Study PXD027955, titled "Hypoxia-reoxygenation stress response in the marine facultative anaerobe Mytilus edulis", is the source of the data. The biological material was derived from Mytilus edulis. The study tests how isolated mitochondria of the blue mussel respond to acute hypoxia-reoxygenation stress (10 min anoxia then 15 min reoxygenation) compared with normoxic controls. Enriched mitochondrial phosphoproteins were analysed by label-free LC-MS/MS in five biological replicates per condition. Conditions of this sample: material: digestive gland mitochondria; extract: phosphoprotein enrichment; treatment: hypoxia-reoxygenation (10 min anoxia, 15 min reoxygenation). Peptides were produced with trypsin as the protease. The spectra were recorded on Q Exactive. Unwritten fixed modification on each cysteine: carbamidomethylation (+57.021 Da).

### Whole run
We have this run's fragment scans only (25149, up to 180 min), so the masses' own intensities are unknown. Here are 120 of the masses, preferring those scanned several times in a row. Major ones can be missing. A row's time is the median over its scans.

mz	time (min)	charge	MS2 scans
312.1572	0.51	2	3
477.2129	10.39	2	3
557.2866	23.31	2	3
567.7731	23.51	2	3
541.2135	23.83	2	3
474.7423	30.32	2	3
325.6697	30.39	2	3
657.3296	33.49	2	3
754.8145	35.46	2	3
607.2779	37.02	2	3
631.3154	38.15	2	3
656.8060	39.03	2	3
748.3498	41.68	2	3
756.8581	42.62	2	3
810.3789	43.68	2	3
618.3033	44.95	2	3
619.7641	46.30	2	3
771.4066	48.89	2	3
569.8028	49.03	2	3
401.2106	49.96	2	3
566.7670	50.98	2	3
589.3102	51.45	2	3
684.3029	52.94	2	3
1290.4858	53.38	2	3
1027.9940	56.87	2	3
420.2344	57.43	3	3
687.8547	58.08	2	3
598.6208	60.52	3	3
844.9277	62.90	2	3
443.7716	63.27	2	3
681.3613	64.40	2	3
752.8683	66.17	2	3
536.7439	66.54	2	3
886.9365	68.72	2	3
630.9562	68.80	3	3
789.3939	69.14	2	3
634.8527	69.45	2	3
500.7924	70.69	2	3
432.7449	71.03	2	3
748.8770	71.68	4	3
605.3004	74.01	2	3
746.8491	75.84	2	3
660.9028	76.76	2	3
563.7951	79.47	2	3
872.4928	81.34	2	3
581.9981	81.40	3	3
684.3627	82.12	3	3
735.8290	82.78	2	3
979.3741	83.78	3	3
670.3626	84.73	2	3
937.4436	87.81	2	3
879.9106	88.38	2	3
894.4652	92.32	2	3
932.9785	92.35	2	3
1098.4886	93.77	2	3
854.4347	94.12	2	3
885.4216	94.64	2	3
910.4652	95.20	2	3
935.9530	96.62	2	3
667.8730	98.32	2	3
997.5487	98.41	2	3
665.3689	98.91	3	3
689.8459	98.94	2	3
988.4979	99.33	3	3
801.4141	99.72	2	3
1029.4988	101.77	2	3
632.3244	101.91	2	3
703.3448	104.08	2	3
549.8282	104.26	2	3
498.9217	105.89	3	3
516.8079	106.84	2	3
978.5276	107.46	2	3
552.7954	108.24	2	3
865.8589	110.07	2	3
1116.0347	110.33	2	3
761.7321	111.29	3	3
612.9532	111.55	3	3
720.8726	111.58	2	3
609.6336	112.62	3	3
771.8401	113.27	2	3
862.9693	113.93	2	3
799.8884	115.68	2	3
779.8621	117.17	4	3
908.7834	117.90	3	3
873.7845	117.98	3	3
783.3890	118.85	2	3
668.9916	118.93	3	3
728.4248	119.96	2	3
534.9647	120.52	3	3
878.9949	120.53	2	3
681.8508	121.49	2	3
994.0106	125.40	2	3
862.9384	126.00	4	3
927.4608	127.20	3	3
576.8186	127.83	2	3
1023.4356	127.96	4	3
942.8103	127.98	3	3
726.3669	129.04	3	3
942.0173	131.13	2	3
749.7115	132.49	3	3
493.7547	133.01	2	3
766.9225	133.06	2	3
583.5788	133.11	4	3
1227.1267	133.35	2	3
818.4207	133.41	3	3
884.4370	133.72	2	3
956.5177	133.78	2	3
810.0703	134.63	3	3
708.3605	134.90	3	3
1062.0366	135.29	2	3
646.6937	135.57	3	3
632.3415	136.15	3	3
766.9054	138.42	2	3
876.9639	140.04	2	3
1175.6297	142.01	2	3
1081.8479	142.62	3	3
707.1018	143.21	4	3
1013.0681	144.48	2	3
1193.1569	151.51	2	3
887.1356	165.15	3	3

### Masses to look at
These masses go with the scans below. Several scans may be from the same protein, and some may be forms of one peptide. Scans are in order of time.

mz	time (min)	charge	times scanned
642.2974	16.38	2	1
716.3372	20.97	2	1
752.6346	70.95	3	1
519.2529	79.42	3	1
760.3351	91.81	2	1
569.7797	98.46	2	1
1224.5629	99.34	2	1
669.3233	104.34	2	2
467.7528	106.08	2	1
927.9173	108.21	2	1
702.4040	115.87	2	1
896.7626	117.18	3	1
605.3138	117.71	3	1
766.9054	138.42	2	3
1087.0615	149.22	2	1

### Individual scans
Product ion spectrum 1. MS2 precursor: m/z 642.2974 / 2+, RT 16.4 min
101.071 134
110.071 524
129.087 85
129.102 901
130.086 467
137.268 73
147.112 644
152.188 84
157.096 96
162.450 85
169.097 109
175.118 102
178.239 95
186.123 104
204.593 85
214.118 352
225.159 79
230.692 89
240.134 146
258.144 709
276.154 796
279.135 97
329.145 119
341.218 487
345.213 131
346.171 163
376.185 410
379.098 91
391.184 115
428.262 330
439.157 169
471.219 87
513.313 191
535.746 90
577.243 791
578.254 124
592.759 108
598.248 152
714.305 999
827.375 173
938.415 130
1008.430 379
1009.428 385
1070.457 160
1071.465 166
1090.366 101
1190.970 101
Sequence: VNDQLHGEDEK
Match confidence: 0.99
Not ruled out: -
Peaks accounted for: 101.07 imm Q, 110.07 imm H, 129.10 y1-H2O, 130.09 y1-NH3, 147.11 y1, 186.12 a2, 214.12 b2, 258.14 y2-H2O, 276.15 y2, 329.15 b3, 391.18 y3, 439.16 internal HGED, 471.22 internal NDQL, 535.75 y9²⁺, 577.24 y5, 592.76 y10²⁺, 714.31 y6, 827.38 y7, 938.42 y8-NH3, 1008.43 b9, 1009.43 b9 13C, 1070.46 y9, 1071.47 y9 13C

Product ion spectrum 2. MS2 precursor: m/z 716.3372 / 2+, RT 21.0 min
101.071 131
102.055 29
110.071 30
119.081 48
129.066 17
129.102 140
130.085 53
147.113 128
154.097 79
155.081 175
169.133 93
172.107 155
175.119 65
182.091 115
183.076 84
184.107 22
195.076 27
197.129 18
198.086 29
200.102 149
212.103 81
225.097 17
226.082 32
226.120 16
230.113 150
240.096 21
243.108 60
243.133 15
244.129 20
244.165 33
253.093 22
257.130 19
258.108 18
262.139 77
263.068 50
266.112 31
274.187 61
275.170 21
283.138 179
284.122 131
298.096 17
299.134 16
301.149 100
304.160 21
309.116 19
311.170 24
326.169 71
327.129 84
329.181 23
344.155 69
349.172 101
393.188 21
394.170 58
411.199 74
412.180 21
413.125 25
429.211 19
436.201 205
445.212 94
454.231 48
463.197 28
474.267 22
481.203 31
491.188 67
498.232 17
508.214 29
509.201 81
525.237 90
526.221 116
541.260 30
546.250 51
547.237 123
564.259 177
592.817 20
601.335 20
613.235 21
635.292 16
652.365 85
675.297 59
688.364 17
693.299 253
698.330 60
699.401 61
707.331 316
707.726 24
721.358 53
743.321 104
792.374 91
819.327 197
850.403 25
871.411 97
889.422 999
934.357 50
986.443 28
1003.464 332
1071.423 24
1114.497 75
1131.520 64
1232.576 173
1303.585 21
Sequence: no reliable match

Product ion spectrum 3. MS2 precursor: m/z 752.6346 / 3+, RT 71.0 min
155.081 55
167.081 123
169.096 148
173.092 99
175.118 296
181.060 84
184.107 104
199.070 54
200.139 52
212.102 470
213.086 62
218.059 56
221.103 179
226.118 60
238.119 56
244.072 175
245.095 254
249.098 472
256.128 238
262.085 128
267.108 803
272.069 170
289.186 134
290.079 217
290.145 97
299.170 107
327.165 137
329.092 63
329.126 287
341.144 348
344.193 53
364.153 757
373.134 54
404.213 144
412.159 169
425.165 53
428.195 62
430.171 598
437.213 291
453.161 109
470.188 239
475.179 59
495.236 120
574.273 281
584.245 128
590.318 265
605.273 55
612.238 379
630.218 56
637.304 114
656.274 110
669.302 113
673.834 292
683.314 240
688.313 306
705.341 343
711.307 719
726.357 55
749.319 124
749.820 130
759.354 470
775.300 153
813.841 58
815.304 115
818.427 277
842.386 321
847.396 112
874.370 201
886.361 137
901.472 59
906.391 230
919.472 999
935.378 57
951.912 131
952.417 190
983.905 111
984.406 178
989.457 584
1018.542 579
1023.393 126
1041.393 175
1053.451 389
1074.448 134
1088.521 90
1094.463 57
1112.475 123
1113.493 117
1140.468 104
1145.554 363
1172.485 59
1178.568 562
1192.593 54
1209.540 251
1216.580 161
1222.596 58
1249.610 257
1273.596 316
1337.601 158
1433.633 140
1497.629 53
Sequence: ECPNEECGAGVFM(+15.99)ANHFDR
Match confidence: 0.99
Not ruled out: -
Peaks accounted for: 175.12 y1, 262.09 a2, 272.07 b2-H2O, 290.08 b2, 290.15 y2, 437.21 y3, 574.27 y4, 605.27 y10²⁺, 630.22 b5, 637.30 y12-CH4SO²⁺, 656.27 y17³⁺, 669.30 y12²⁺, 688.31 y5, 749.32 y13²⁺, 749.82 y13²⁺ 13C, 759.35 y6, 813.84 y14²⁺, 842.39 y7-CH4SO, 906.39 y7, 935.38 y16²⁺, 951.91 y17-CH4SO²⁺, 952.42 y17-CH4SO²⁺ 13C, 983.91 y17²⁺, 984.41 y17²⁺ 13C, 989.46 y8-CH4SO, 1041.39 b18²⁺, 1053.45 y8, 1088.52 y9-CH4SO, 1209.54 y10, 1216.58 y11-CH4SO, 1273.60 y12-CH4SO, 1337.60 y12, 1433.63 y13-CH4SO, 1497.63 y13
Probable second peptide in the scan: TGPACVTLDSVDAAK/2 at m/z 752.87, with 256.13 b3, 289.19 y3, 327.17 b4, 404.21 y4, 705.34 y7, 818.43 y8, 919.47 y9, 1018.54 y10, 1178.57 y11, 1249.61 y12

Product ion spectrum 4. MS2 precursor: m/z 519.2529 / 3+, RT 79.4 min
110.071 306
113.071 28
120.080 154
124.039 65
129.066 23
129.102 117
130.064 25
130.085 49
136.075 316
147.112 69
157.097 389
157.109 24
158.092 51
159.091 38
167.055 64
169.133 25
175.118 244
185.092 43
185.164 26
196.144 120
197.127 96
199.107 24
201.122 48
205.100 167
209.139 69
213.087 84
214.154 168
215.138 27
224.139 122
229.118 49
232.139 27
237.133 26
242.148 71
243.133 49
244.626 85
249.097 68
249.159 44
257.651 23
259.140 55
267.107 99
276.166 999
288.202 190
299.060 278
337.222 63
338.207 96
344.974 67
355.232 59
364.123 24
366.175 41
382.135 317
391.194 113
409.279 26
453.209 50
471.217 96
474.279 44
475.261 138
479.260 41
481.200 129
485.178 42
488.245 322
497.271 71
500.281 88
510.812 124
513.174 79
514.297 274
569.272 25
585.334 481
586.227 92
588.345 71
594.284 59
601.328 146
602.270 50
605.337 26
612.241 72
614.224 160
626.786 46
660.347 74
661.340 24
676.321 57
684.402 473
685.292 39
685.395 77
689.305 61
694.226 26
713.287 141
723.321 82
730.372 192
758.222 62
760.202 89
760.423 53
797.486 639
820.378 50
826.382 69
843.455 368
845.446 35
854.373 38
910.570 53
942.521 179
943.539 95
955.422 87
Sequence: TMDEHVIELPDTR
Match confidence: 0.99
Not ruled out: -
Peaks accounted for: 110.07 imm H, 157.11 y1-H2O, 158.09 y1-NH3, 175.12 y1, 205.10 a2, 244.63 y4²⁺, 259.14 y2-NH3, 276.17 y2, 364.12 internal DEH-H2O, 366.18 internal EHV, 382.14 internal DEH, 391.19 y3, 471.22 y4-NH3, 479.26 internal EHVI, 481.20 internal DEHV, 488.25 y4, 513.17 internal MDEH, 586.23 a5, 601.33 y5, 614.22 b5, 685.29 a6, 713.29 b6, 730.37 y6, 826.38 b7, 843.46 y7, 942.52 y8, 955.42 b8
Probable second peptide in the scan: QLLVAPELR/2 at m/z 519.82, with 242.15 b2, 288.20 y2, 355.23 b3, 514.30 y4, 585.33 y5, 684.40 y6, 797.49 y7, 910.57 y8

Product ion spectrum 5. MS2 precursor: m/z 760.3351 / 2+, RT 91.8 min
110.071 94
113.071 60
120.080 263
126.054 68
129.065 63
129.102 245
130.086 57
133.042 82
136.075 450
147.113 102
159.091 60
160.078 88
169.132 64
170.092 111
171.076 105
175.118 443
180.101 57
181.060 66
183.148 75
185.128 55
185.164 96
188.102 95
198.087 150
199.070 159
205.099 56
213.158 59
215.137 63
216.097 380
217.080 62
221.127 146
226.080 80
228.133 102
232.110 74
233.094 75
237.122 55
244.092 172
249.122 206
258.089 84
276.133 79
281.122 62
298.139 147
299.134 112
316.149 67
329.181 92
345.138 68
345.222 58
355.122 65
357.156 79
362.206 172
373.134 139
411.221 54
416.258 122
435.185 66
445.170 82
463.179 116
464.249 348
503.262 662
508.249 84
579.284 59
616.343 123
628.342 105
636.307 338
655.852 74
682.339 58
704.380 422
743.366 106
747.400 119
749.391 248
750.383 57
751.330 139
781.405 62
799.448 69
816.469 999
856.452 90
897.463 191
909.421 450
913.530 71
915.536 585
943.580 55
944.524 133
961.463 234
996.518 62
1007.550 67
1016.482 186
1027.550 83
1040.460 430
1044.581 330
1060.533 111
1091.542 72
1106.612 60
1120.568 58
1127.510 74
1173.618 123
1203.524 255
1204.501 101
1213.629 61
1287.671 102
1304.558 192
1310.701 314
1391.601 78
Sequence: QSTYMCLGAFADR
Match confidence: 0.99
Not ruled out: -
Peaks accounted for: 120.08 imm F, 133.04 imm C(cam), 136.08 imm Y, 175.12 y1, 188.10 a2, 198.09 b2-H2O, 199.07 b2-NH3, 216.10 b2, 276.13 internal GAF, 299.13 b3-H2O, 463.18 b4-NH3, 508.25 y4, 579.28 y5, 636.31 y6, 749.39 y7, 751.33 precursor-H2O²⁺, 909.42 y8, 1040.46 y9, 1203.52 y10, 1304.56 y11, 1391.60 y12
Probable second peptide in the scan: MTNEEVGPFVAGLR/2 at m/z 760.39, with 233.09 b2, 345.22 y3, 416.26 y4, 816.47 y8, 915.54 y9, 1044.58 y10, 1173.62 y11, 1287.67 y12

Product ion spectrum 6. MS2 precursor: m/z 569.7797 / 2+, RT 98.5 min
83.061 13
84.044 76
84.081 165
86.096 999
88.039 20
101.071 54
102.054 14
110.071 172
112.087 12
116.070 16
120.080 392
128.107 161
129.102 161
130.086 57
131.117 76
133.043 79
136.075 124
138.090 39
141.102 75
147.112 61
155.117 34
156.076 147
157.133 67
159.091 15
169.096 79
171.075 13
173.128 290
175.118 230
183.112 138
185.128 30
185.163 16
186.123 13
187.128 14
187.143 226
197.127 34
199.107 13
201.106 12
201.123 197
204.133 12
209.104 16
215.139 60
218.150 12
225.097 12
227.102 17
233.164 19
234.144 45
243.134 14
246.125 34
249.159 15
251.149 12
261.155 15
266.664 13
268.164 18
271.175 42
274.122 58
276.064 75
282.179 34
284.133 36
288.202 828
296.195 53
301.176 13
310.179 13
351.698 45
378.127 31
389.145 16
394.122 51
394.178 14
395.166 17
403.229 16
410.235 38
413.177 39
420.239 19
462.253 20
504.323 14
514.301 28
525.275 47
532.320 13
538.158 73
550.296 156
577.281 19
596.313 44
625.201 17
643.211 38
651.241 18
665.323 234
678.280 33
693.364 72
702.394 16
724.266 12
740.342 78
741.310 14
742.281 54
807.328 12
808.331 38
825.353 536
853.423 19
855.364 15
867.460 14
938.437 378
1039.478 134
Sequence: VTLCDFDIR
Match confidence: 0.98
Not ruled out: -
Peaks accounted for: 86.10 imm L/I, 88.04 imm D, 112.09 imm R-NH3, 120.08 imm F, 133.04 imm C(cam), 173.13 a2, 175.12 y1, 183.11 b2-H2O, 187.14 internal TL-CO, 197.13 internal TL-H2O, 201.12 b2, 215.14 internal TL, 246.13 internal LC-CO, 271.18 y2-NH3, 274.12 internal LC, 276.06 internal CD, 288.20 y2, 296.20 b3-H2O, 378.13 internal DFD, 389.15 internal LCD, 403.23 y3, 413.18 y6²⁺, 538.16 internal CDFD, 550.30 y4, 665.32 y5, 808.33 y6-NH3, 825.35 y6, 938.44 y7, 1039.48 y8

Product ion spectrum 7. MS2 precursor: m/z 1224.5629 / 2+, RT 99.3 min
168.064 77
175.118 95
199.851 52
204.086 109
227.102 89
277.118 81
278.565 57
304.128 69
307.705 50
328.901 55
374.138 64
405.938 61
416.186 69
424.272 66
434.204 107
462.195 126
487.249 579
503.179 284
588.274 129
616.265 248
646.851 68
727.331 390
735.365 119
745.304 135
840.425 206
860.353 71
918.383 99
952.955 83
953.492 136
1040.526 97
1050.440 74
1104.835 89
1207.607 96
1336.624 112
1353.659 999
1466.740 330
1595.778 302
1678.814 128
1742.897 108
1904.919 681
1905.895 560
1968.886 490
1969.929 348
Sequence: GTGTYPEM(+15.99)EIEPSSLLSSSYQR
Match confidence: 0.90
Not ruled out: -
Peaks accounted for: 175.12 y1, 227.10 internal PE, 374.14 internal PEM(+15.99), 462.20 b5-H2O, 503.18 internal PEM(+15.99)E, 727.33 y6, 745.30 internal PEM(+15.99)EIE, 840.43 y7, 953.49 y8, 1040.53 y9, 1207.61 y11-NH3, 1336.62 y12-NH3, 1353.66 y12, 1466.74 y13, 1595.78 y14, 1678.81 y15-CH4SO, 1904.92 y17-CH4SO, 1968.89 y17

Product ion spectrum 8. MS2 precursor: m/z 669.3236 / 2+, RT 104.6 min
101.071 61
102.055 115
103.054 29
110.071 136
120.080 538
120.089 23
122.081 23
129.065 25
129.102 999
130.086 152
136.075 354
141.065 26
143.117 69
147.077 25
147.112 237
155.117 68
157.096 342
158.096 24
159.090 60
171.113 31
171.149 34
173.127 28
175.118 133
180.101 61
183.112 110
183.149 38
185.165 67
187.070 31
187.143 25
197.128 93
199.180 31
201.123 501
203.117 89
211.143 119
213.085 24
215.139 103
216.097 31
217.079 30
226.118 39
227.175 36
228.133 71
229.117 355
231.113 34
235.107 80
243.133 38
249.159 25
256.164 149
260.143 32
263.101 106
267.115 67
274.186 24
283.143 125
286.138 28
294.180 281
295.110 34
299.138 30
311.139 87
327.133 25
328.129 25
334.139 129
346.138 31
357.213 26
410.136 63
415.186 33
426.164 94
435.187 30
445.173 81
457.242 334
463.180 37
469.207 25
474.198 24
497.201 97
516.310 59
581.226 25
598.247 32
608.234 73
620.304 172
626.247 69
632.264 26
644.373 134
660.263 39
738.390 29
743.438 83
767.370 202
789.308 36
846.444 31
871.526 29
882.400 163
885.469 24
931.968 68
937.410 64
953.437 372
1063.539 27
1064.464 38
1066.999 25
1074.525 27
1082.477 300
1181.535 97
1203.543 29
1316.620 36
Sequence: GVVEADFYYFK
Match confidence: 0.99
Not ruled out: -
Peaks accounted for: 102.06 imm E, 120.08 imm F, 129.10 a2, 130.09 y1-NH3, 136.08 imm Y, 147.11 y1, 157.10 b2, 187.07 internal AD, 201.12 internal VE-CO, 229.12 internal VE, 235.11 internal DF-CO, 256.16 b3, 263.10 internal DF, 283.14 internal FY-CO, 294.18 y2, 299.14 internal YY-CO, 311.14 internal FY, 327.13 internal YY, 334.14 internal ADF, 426.16 internal DFY, 457.24 y3, 463.18 internal EADF, 474.20 internal FYY, 497.20 internal ADFY, 620.30 y4, 767.37 y5, 882.40 y6, 953.44 y7, 1064.46 y8-H2O, 1082.48 y8, 1181.54 y9

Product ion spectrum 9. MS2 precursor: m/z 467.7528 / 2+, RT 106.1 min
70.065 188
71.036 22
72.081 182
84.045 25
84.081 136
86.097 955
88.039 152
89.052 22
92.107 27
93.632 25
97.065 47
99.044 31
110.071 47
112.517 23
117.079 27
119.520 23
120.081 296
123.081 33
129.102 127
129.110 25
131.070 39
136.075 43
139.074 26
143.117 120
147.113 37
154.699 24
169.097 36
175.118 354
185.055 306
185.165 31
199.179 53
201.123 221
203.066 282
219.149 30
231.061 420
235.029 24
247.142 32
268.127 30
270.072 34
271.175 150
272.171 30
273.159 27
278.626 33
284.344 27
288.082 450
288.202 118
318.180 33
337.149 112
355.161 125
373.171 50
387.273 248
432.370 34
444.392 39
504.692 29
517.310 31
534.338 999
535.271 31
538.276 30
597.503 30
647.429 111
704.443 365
Sequence: DDGLFVLR
Match confidence: 0.99
Not ruled out: -
Peaks accounted for: 72.08 imm V, 86.10 imm L/I, 88.04 a1, 120.08 imm F, 175.12 y1, 203.07 a2, 219.15 internal FV-CO, 231.06 b2, 247.14 internal FV, 270.07 b3-H2O, 271.18 y2-NH3, 288.08 b3, 288.20 y2, 318.18 internal GLF, 387.27 y3, 517.31 y4-NH3, 534.34 y4, 647.43 y5, 704.44 y6

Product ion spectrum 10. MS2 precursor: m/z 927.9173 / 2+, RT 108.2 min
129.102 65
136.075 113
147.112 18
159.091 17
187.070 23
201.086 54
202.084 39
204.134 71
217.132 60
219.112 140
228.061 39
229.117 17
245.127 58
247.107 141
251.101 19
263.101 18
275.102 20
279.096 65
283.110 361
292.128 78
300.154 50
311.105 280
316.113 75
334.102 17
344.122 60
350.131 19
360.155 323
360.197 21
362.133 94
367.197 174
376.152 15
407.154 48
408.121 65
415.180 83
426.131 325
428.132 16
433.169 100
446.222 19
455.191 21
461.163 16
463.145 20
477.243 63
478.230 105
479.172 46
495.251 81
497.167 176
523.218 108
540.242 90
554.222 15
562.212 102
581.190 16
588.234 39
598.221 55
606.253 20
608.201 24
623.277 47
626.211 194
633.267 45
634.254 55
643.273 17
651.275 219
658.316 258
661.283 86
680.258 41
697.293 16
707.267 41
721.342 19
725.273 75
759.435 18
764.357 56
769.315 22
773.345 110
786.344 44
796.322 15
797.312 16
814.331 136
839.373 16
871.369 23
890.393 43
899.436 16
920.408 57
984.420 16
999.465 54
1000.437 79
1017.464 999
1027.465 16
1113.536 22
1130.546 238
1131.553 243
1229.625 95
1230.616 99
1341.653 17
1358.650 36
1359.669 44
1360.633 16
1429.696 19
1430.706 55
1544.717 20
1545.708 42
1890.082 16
Sequence: M(+15.99)YDAEVIPFDYQYGK
Match confidence: 0.99
Not ruled out: -
Peaks accounted for: 129.10 y1-H2O, 136.08 imm Y, 147.11 y1, 187.07 internal DA, 201.09 internal AE, 204.13 y2, 217.13 internal PF-CO, 229.12 internal EV, 245.13 internal PF, 247.11 b2-CH4SO, 251.10 internal YD-CO, 263.10 internal FD, 279.10 internal YD, 283.11 a2, 292.13 internal YQ, 300.15 internal AEV, 311.11 b2, 316.11 internal DAE, 350.13 internal YDA, 360.16 internal PFD, 362.13 b3-CH4SO, 367.20 y3, 407.15 internal DYQ, 408.12 b3-H2O, 415.18 internal DAEV, 426.13 b3, 433.17 b4-CH4SO, 455.19 internal YQY, 477.24 y4-H2O, 478.23 y4-NH3, 479.17 internal YDAE, 495.25 y4, 497.17 b4, 523.22 internal PFDY, 554.22 internal FDYQ, 562.21 b5-CH4SO, 608.20 b5-H2O, 626.21 b5, 651.28 internal PFDYQ, 658.32 y5, 661.28 b6-CH4SO, 707.27 b6-H2O, 725.27 b6, 764.36 y13-NH3²⁺, 773.35 y6, 920.41 y7, 999.47 y8-H2O, 1000.44 y8-NH3, 1017.46 y8, 1113.54 y9-NH3, 1130.55 y9, 1131.55 y9 13C, 1229.63 y10, 1358.65 y11, 1429.70 y12, 1544.72 y13

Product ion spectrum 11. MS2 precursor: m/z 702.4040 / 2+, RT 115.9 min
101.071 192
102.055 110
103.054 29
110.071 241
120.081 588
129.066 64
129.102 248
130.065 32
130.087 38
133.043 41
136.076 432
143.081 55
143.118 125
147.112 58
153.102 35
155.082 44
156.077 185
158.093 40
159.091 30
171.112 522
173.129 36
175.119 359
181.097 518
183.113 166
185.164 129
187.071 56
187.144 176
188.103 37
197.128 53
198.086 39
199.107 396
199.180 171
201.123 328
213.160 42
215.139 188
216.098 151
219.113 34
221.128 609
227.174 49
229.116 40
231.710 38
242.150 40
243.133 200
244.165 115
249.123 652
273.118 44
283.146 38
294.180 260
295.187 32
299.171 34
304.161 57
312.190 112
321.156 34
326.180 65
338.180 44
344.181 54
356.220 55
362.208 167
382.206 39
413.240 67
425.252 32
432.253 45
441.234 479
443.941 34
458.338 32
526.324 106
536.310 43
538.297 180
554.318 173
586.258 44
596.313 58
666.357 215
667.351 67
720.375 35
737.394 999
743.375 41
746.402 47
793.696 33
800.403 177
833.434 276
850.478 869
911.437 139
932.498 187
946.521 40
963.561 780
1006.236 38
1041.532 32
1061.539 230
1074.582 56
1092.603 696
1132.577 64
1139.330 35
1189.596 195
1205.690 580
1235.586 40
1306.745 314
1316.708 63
Sequence: PTLELIAQSLYR
Match confidence: 0.90
Not ruled out: -
Peaks accounted for: 101.07 imm Q, 102.06 imm E, 136.08 imm Y, 158.09 y1-NH3, 171.11 a2, 173.13 internal SL-CO, 175.12 y1, 181.10 b2-H2O, 183.11 internal SL-H2O, 187.14 internal TL-CO, 188.10 internal QS-CO, 197.13 internal TL-H2O, 198.09 internal QS-H2O, 199.11 b2, 199.18 internal LI-CO, 201.12 internal SL, 215.14 internal TL, 216.10 internal QS, 227.17 internal LI, 243.13 internal LE, 294.18 b3-H2O, 312.19 b3, 321.16 y2-NH3, 338.18 y2, 344.18 internal TLE, 356.22 internal LEL, 413.24 a4, 441.23 b4, 526.32 a5, 536.31 b5-H2O, 538.30 y4, 554.32 b5, 666.36 y5, 737.39 y6, 850.48 y7, 963.56 y8, 1092.60 y9, 1205.69 y10, 1306.75 y11

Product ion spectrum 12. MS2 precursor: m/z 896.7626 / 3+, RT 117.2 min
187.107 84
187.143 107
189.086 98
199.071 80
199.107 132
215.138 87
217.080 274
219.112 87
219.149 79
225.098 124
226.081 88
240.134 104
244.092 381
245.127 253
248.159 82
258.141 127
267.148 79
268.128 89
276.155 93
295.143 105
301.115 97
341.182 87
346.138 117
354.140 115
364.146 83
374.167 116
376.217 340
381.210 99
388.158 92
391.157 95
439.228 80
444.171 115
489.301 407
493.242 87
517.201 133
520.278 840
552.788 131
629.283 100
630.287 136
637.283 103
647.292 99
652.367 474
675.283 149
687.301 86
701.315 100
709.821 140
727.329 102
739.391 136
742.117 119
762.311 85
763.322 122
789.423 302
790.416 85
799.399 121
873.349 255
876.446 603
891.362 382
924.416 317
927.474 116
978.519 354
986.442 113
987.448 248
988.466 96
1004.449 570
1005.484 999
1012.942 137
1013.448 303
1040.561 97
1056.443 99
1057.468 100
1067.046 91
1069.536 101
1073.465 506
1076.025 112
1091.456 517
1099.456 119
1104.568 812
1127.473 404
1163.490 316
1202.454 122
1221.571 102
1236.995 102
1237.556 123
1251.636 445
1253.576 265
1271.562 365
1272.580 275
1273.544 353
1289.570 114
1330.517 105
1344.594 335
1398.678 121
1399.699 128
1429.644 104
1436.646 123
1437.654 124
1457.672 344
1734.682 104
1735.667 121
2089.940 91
Sequence: ENFFHSEISPTFFVESHYIGATK isolated at M+1
Match confidence: 0.99
Not ruled out: -
Peaks accounted for: 189.09 internal SE-CO, 199.07 internal SE-H2O, 199.11 internal PT, 217.08 internal SE, 225.10 internal HS, 226.08 b2-H2O, 244.09 b2, 248.16 y2, 267.15 internal FF-CO, 295.14 internal FF, 354.14 internal HSE, 376.22 y4, 388.16 internal SHY, 391.16 b3, 489.30 y5, 493.24 internal PTFF, 517.20 internal ESHY, 552.79 y10²⁺, 647.29 a5, 652.37 y6, 675.28 b5, 709.82 b12-H2O²⁺, 762.31 b6, 789.42 y7, 873.35 b7-H2O, 876.45 y8, 891.36 b7, 986.44 b8-H2O, 987.45 b8-H2O 13C, 988.47 y9-NH3, 1004.45 b8, 1005.48 y9, 1073.47 b9-H2O, 1104.57 y10, 1251.64 y11, 1271.56 b11-H2O, 1289.57 b11, 1398.68 y12, 1436.65 b12, 1437.65 b12 13C

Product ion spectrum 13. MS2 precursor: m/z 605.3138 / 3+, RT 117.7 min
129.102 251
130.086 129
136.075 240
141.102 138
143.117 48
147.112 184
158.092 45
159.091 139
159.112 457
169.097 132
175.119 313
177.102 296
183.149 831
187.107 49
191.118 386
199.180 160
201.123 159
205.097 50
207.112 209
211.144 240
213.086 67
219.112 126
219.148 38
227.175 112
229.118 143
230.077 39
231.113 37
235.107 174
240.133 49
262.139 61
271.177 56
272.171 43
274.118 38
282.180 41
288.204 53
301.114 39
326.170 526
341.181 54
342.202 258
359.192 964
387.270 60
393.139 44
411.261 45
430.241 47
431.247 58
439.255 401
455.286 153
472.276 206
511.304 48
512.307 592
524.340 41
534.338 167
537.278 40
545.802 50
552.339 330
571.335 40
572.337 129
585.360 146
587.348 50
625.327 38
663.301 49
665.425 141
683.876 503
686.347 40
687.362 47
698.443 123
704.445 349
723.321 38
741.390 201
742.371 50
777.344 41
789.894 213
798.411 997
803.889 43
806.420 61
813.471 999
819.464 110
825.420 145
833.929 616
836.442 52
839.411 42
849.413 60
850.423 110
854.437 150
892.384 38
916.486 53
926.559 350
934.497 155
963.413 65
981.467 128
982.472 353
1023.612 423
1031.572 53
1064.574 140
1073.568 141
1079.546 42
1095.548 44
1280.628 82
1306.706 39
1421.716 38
Against scan 9, the neutral mass is about 879.43 Da heavier. The peaks in common include that scan's y1, y2, y3, y4 and y6.
Sequence: FANDYLRDDGLFVLR
Match confidence: 0.99
Not ruled out: -
Peaks accounted for: 136.08 imm Y, 158.09 y1-NH3, 175.12 y1, 191.12 a2, 219.11 b2, 271.18 y2-NH3, 288.20 y2, 301.11 internal AND, 387.27 y3, 393.14 internal NDY, 534.34 y4, 545.80 y9²⁺, 683.88 y11²⁺, 704.45 y6, 741.39 y12²⁺, 789.89 y13-NH3²⁺, 798.41 y13²⁺, 819.46 y7, 825.42 y14-NH3²⁺, 833.93 y14²⁺, 916.49 y8-H2O, 934.50 y8, 1073.57 y9-NH3
Probable second peptide in the scan: SVPIDLLLPDK/2 at m/z 605.36, with 147.11 y1, 187.11 b2, 262.14 y2, 359.19 y3, 472.28 y4, 585.36 y5, 698.44 y6, 813.47 y7, 926.56 y8, 1023.61 y9

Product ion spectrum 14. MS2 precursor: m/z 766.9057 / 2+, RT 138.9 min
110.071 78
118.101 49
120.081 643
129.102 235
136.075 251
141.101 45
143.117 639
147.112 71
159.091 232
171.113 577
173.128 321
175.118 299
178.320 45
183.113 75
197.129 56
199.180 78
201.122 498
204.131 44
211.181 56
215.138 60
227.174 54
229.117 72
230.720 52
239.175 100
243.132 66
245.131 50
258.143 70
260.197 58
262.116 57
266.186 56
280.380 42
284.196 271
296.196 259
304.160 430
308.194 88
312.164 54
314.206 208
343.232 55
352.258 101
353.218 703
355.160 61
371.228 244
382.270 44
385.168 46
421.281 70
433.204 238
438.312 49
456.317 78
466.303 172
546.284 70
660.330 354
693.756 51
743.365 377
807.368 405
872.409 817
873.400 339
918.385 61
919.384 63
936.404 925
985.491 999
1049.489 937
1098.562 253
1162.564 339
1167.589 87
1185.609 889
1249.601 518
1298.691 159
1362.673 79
Sequence: GILSLLEM(+15.99)NLEER
Match confidence: 0.99
Not ruled out: -
Peaks accounted for: 143.12 a2, 171.11 b2, 173.13 internal LS-CO, 175.12 y1, 183.11 internal LS-H2O, 199.18 internal IL-CO, 201.12 internal LS, 215.14 internal LE-CO, 227.17 internal IL, 243.13 internal LE, 266.19 b3-H2O, 284.20 b3, 296.20 internal ILS-H2O, 304.16 y2, 314.21 internal ILS, 343.23 a4, 353.22 b4-H2O, 371.23 b4, 433.20 y3, 466.30 b5-H2O, 546.28 y4, 660.33 y5, 743.37 y6-CH4SO, 807.37 y6, 872.41 y7-CH4SO, 918.39 y7-H2O, 919.38 y7-NH3, 936.40 y7, 985.49 y8-CH4SO, 1049.49 y8, 1162.56 y9, 1185.61 y10-CH4SO, 1249.60 y10, 1298.69 y11-CH4SO, 1362.67 y11

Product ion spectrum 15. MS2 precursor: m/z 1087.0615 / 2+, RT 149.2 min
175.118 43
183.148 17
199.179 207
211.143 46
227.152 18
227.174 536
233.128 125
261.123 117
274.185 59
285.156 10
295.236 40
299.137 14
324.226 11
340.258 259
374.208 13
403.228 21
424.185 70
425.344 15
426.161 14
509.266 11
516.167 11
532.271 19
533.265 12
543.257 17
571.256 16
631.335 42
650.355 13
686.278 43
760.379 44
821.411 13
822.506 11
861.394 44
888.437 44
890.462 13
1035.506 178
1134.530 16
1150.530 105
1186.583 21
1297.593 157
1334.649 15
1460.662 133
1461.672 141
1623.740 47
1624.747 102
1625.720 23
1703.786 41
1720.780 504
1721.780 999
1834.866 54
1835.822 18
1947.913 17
Sequence: ILLLPYYFDFQEVEEVR
Match confidence: 0.99
Not ruled out: -
Peaks accounted for: 175.12 y1, 183.15 internal LP-CO, 199.18 a2, 211.14 internal LP, 227.17 b2, 233.13 internal PY-CO, 261.12 internal PY, 274.19 y2, 324.23 internal LLP, 340.26 b3, 374.21 internal LPY, 403.23 y3, 424.19 internal PYY, 426.16 internal YFD, 532.27 y4, 571.26 internal PYYF, 631.34 y5, 686.28 internal PYYFD, 760.38 y6, 888.44 y7, 1035.51 y8, 1150.53 y9, 1297.59 y10, 1460.66 y11, 1461.67 y11 13C, 1720.78 y13, 1721.78 y13 13C

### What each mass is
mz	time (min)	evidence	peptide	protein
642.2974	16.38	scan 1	VNDQLHGEDEK	inx
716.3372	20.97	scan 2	unknown	-
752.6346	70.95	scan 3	ECPNEECGAGVFM(+15.99)ANHFDR	Ubiquitin-ribosomal protein eS31 fusion protein (A0A8S3VEA7)
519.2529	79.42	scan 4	TMDEHVIELPDTR	Vitellogenin (A0A8S3QDI8)
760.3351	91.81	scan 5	QSTYMCLGAFADR	Vitellogenin (A0A8S3QDI8)
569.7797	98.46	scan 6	VTLCDFDIR	inx
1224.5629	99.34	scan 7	GTGTYPEM(+15.99)EIEPSSLLSSSYQR	Vitellogenin (A0A8S3QDI8)
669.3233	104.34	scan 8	GVVEADFYYFK	Vitellogenin (A0A8S3QDI8)
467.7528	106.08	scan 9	DDGLFVLR	inx
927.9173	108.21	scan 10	M(+15.99)YDAEVIPFDYQYGK	Vitellogenin (A0A8S3QDI8)
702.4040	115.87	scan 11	PTLELIAQSLYR	Vitellogenin (A0A8S3QDI8)
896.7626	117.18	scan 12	ENFFHSEISPTFFVESHYIGATK isolated at M+1	Vitellogenin (A0A8S3QDI8)
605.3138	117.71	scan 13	FANDYLRDDGLFVLR	inx
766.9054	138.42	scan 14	GILSLLEM(+15.99)NLEER	Vitellogenin (A0A8S3QDI8)
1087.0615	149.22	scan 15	ILLLPYYFDFQEVEEVR	Vitellogenin (A0A8S3QDI8)

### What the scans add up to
- Scans 1, 6, 9 and 13: 4 peptides of Innexin (inx, A0A8S3PTP2). These scans cover residues 259-267, 332-342 and 348-362 of its 401 residues.
- Scans 4, 5, 7, 8, 10, 11, 12, 14 and 15: 9 peptides of Vitellogenin (MEDL_8662, A0A8S3QDI8). These scans cover residues 162-174, 505-517, 646-662, 677-688, 991-1001, 1040-1062, 1074-1088, 1302-1323 and 2262-2274 of its 2547 residues.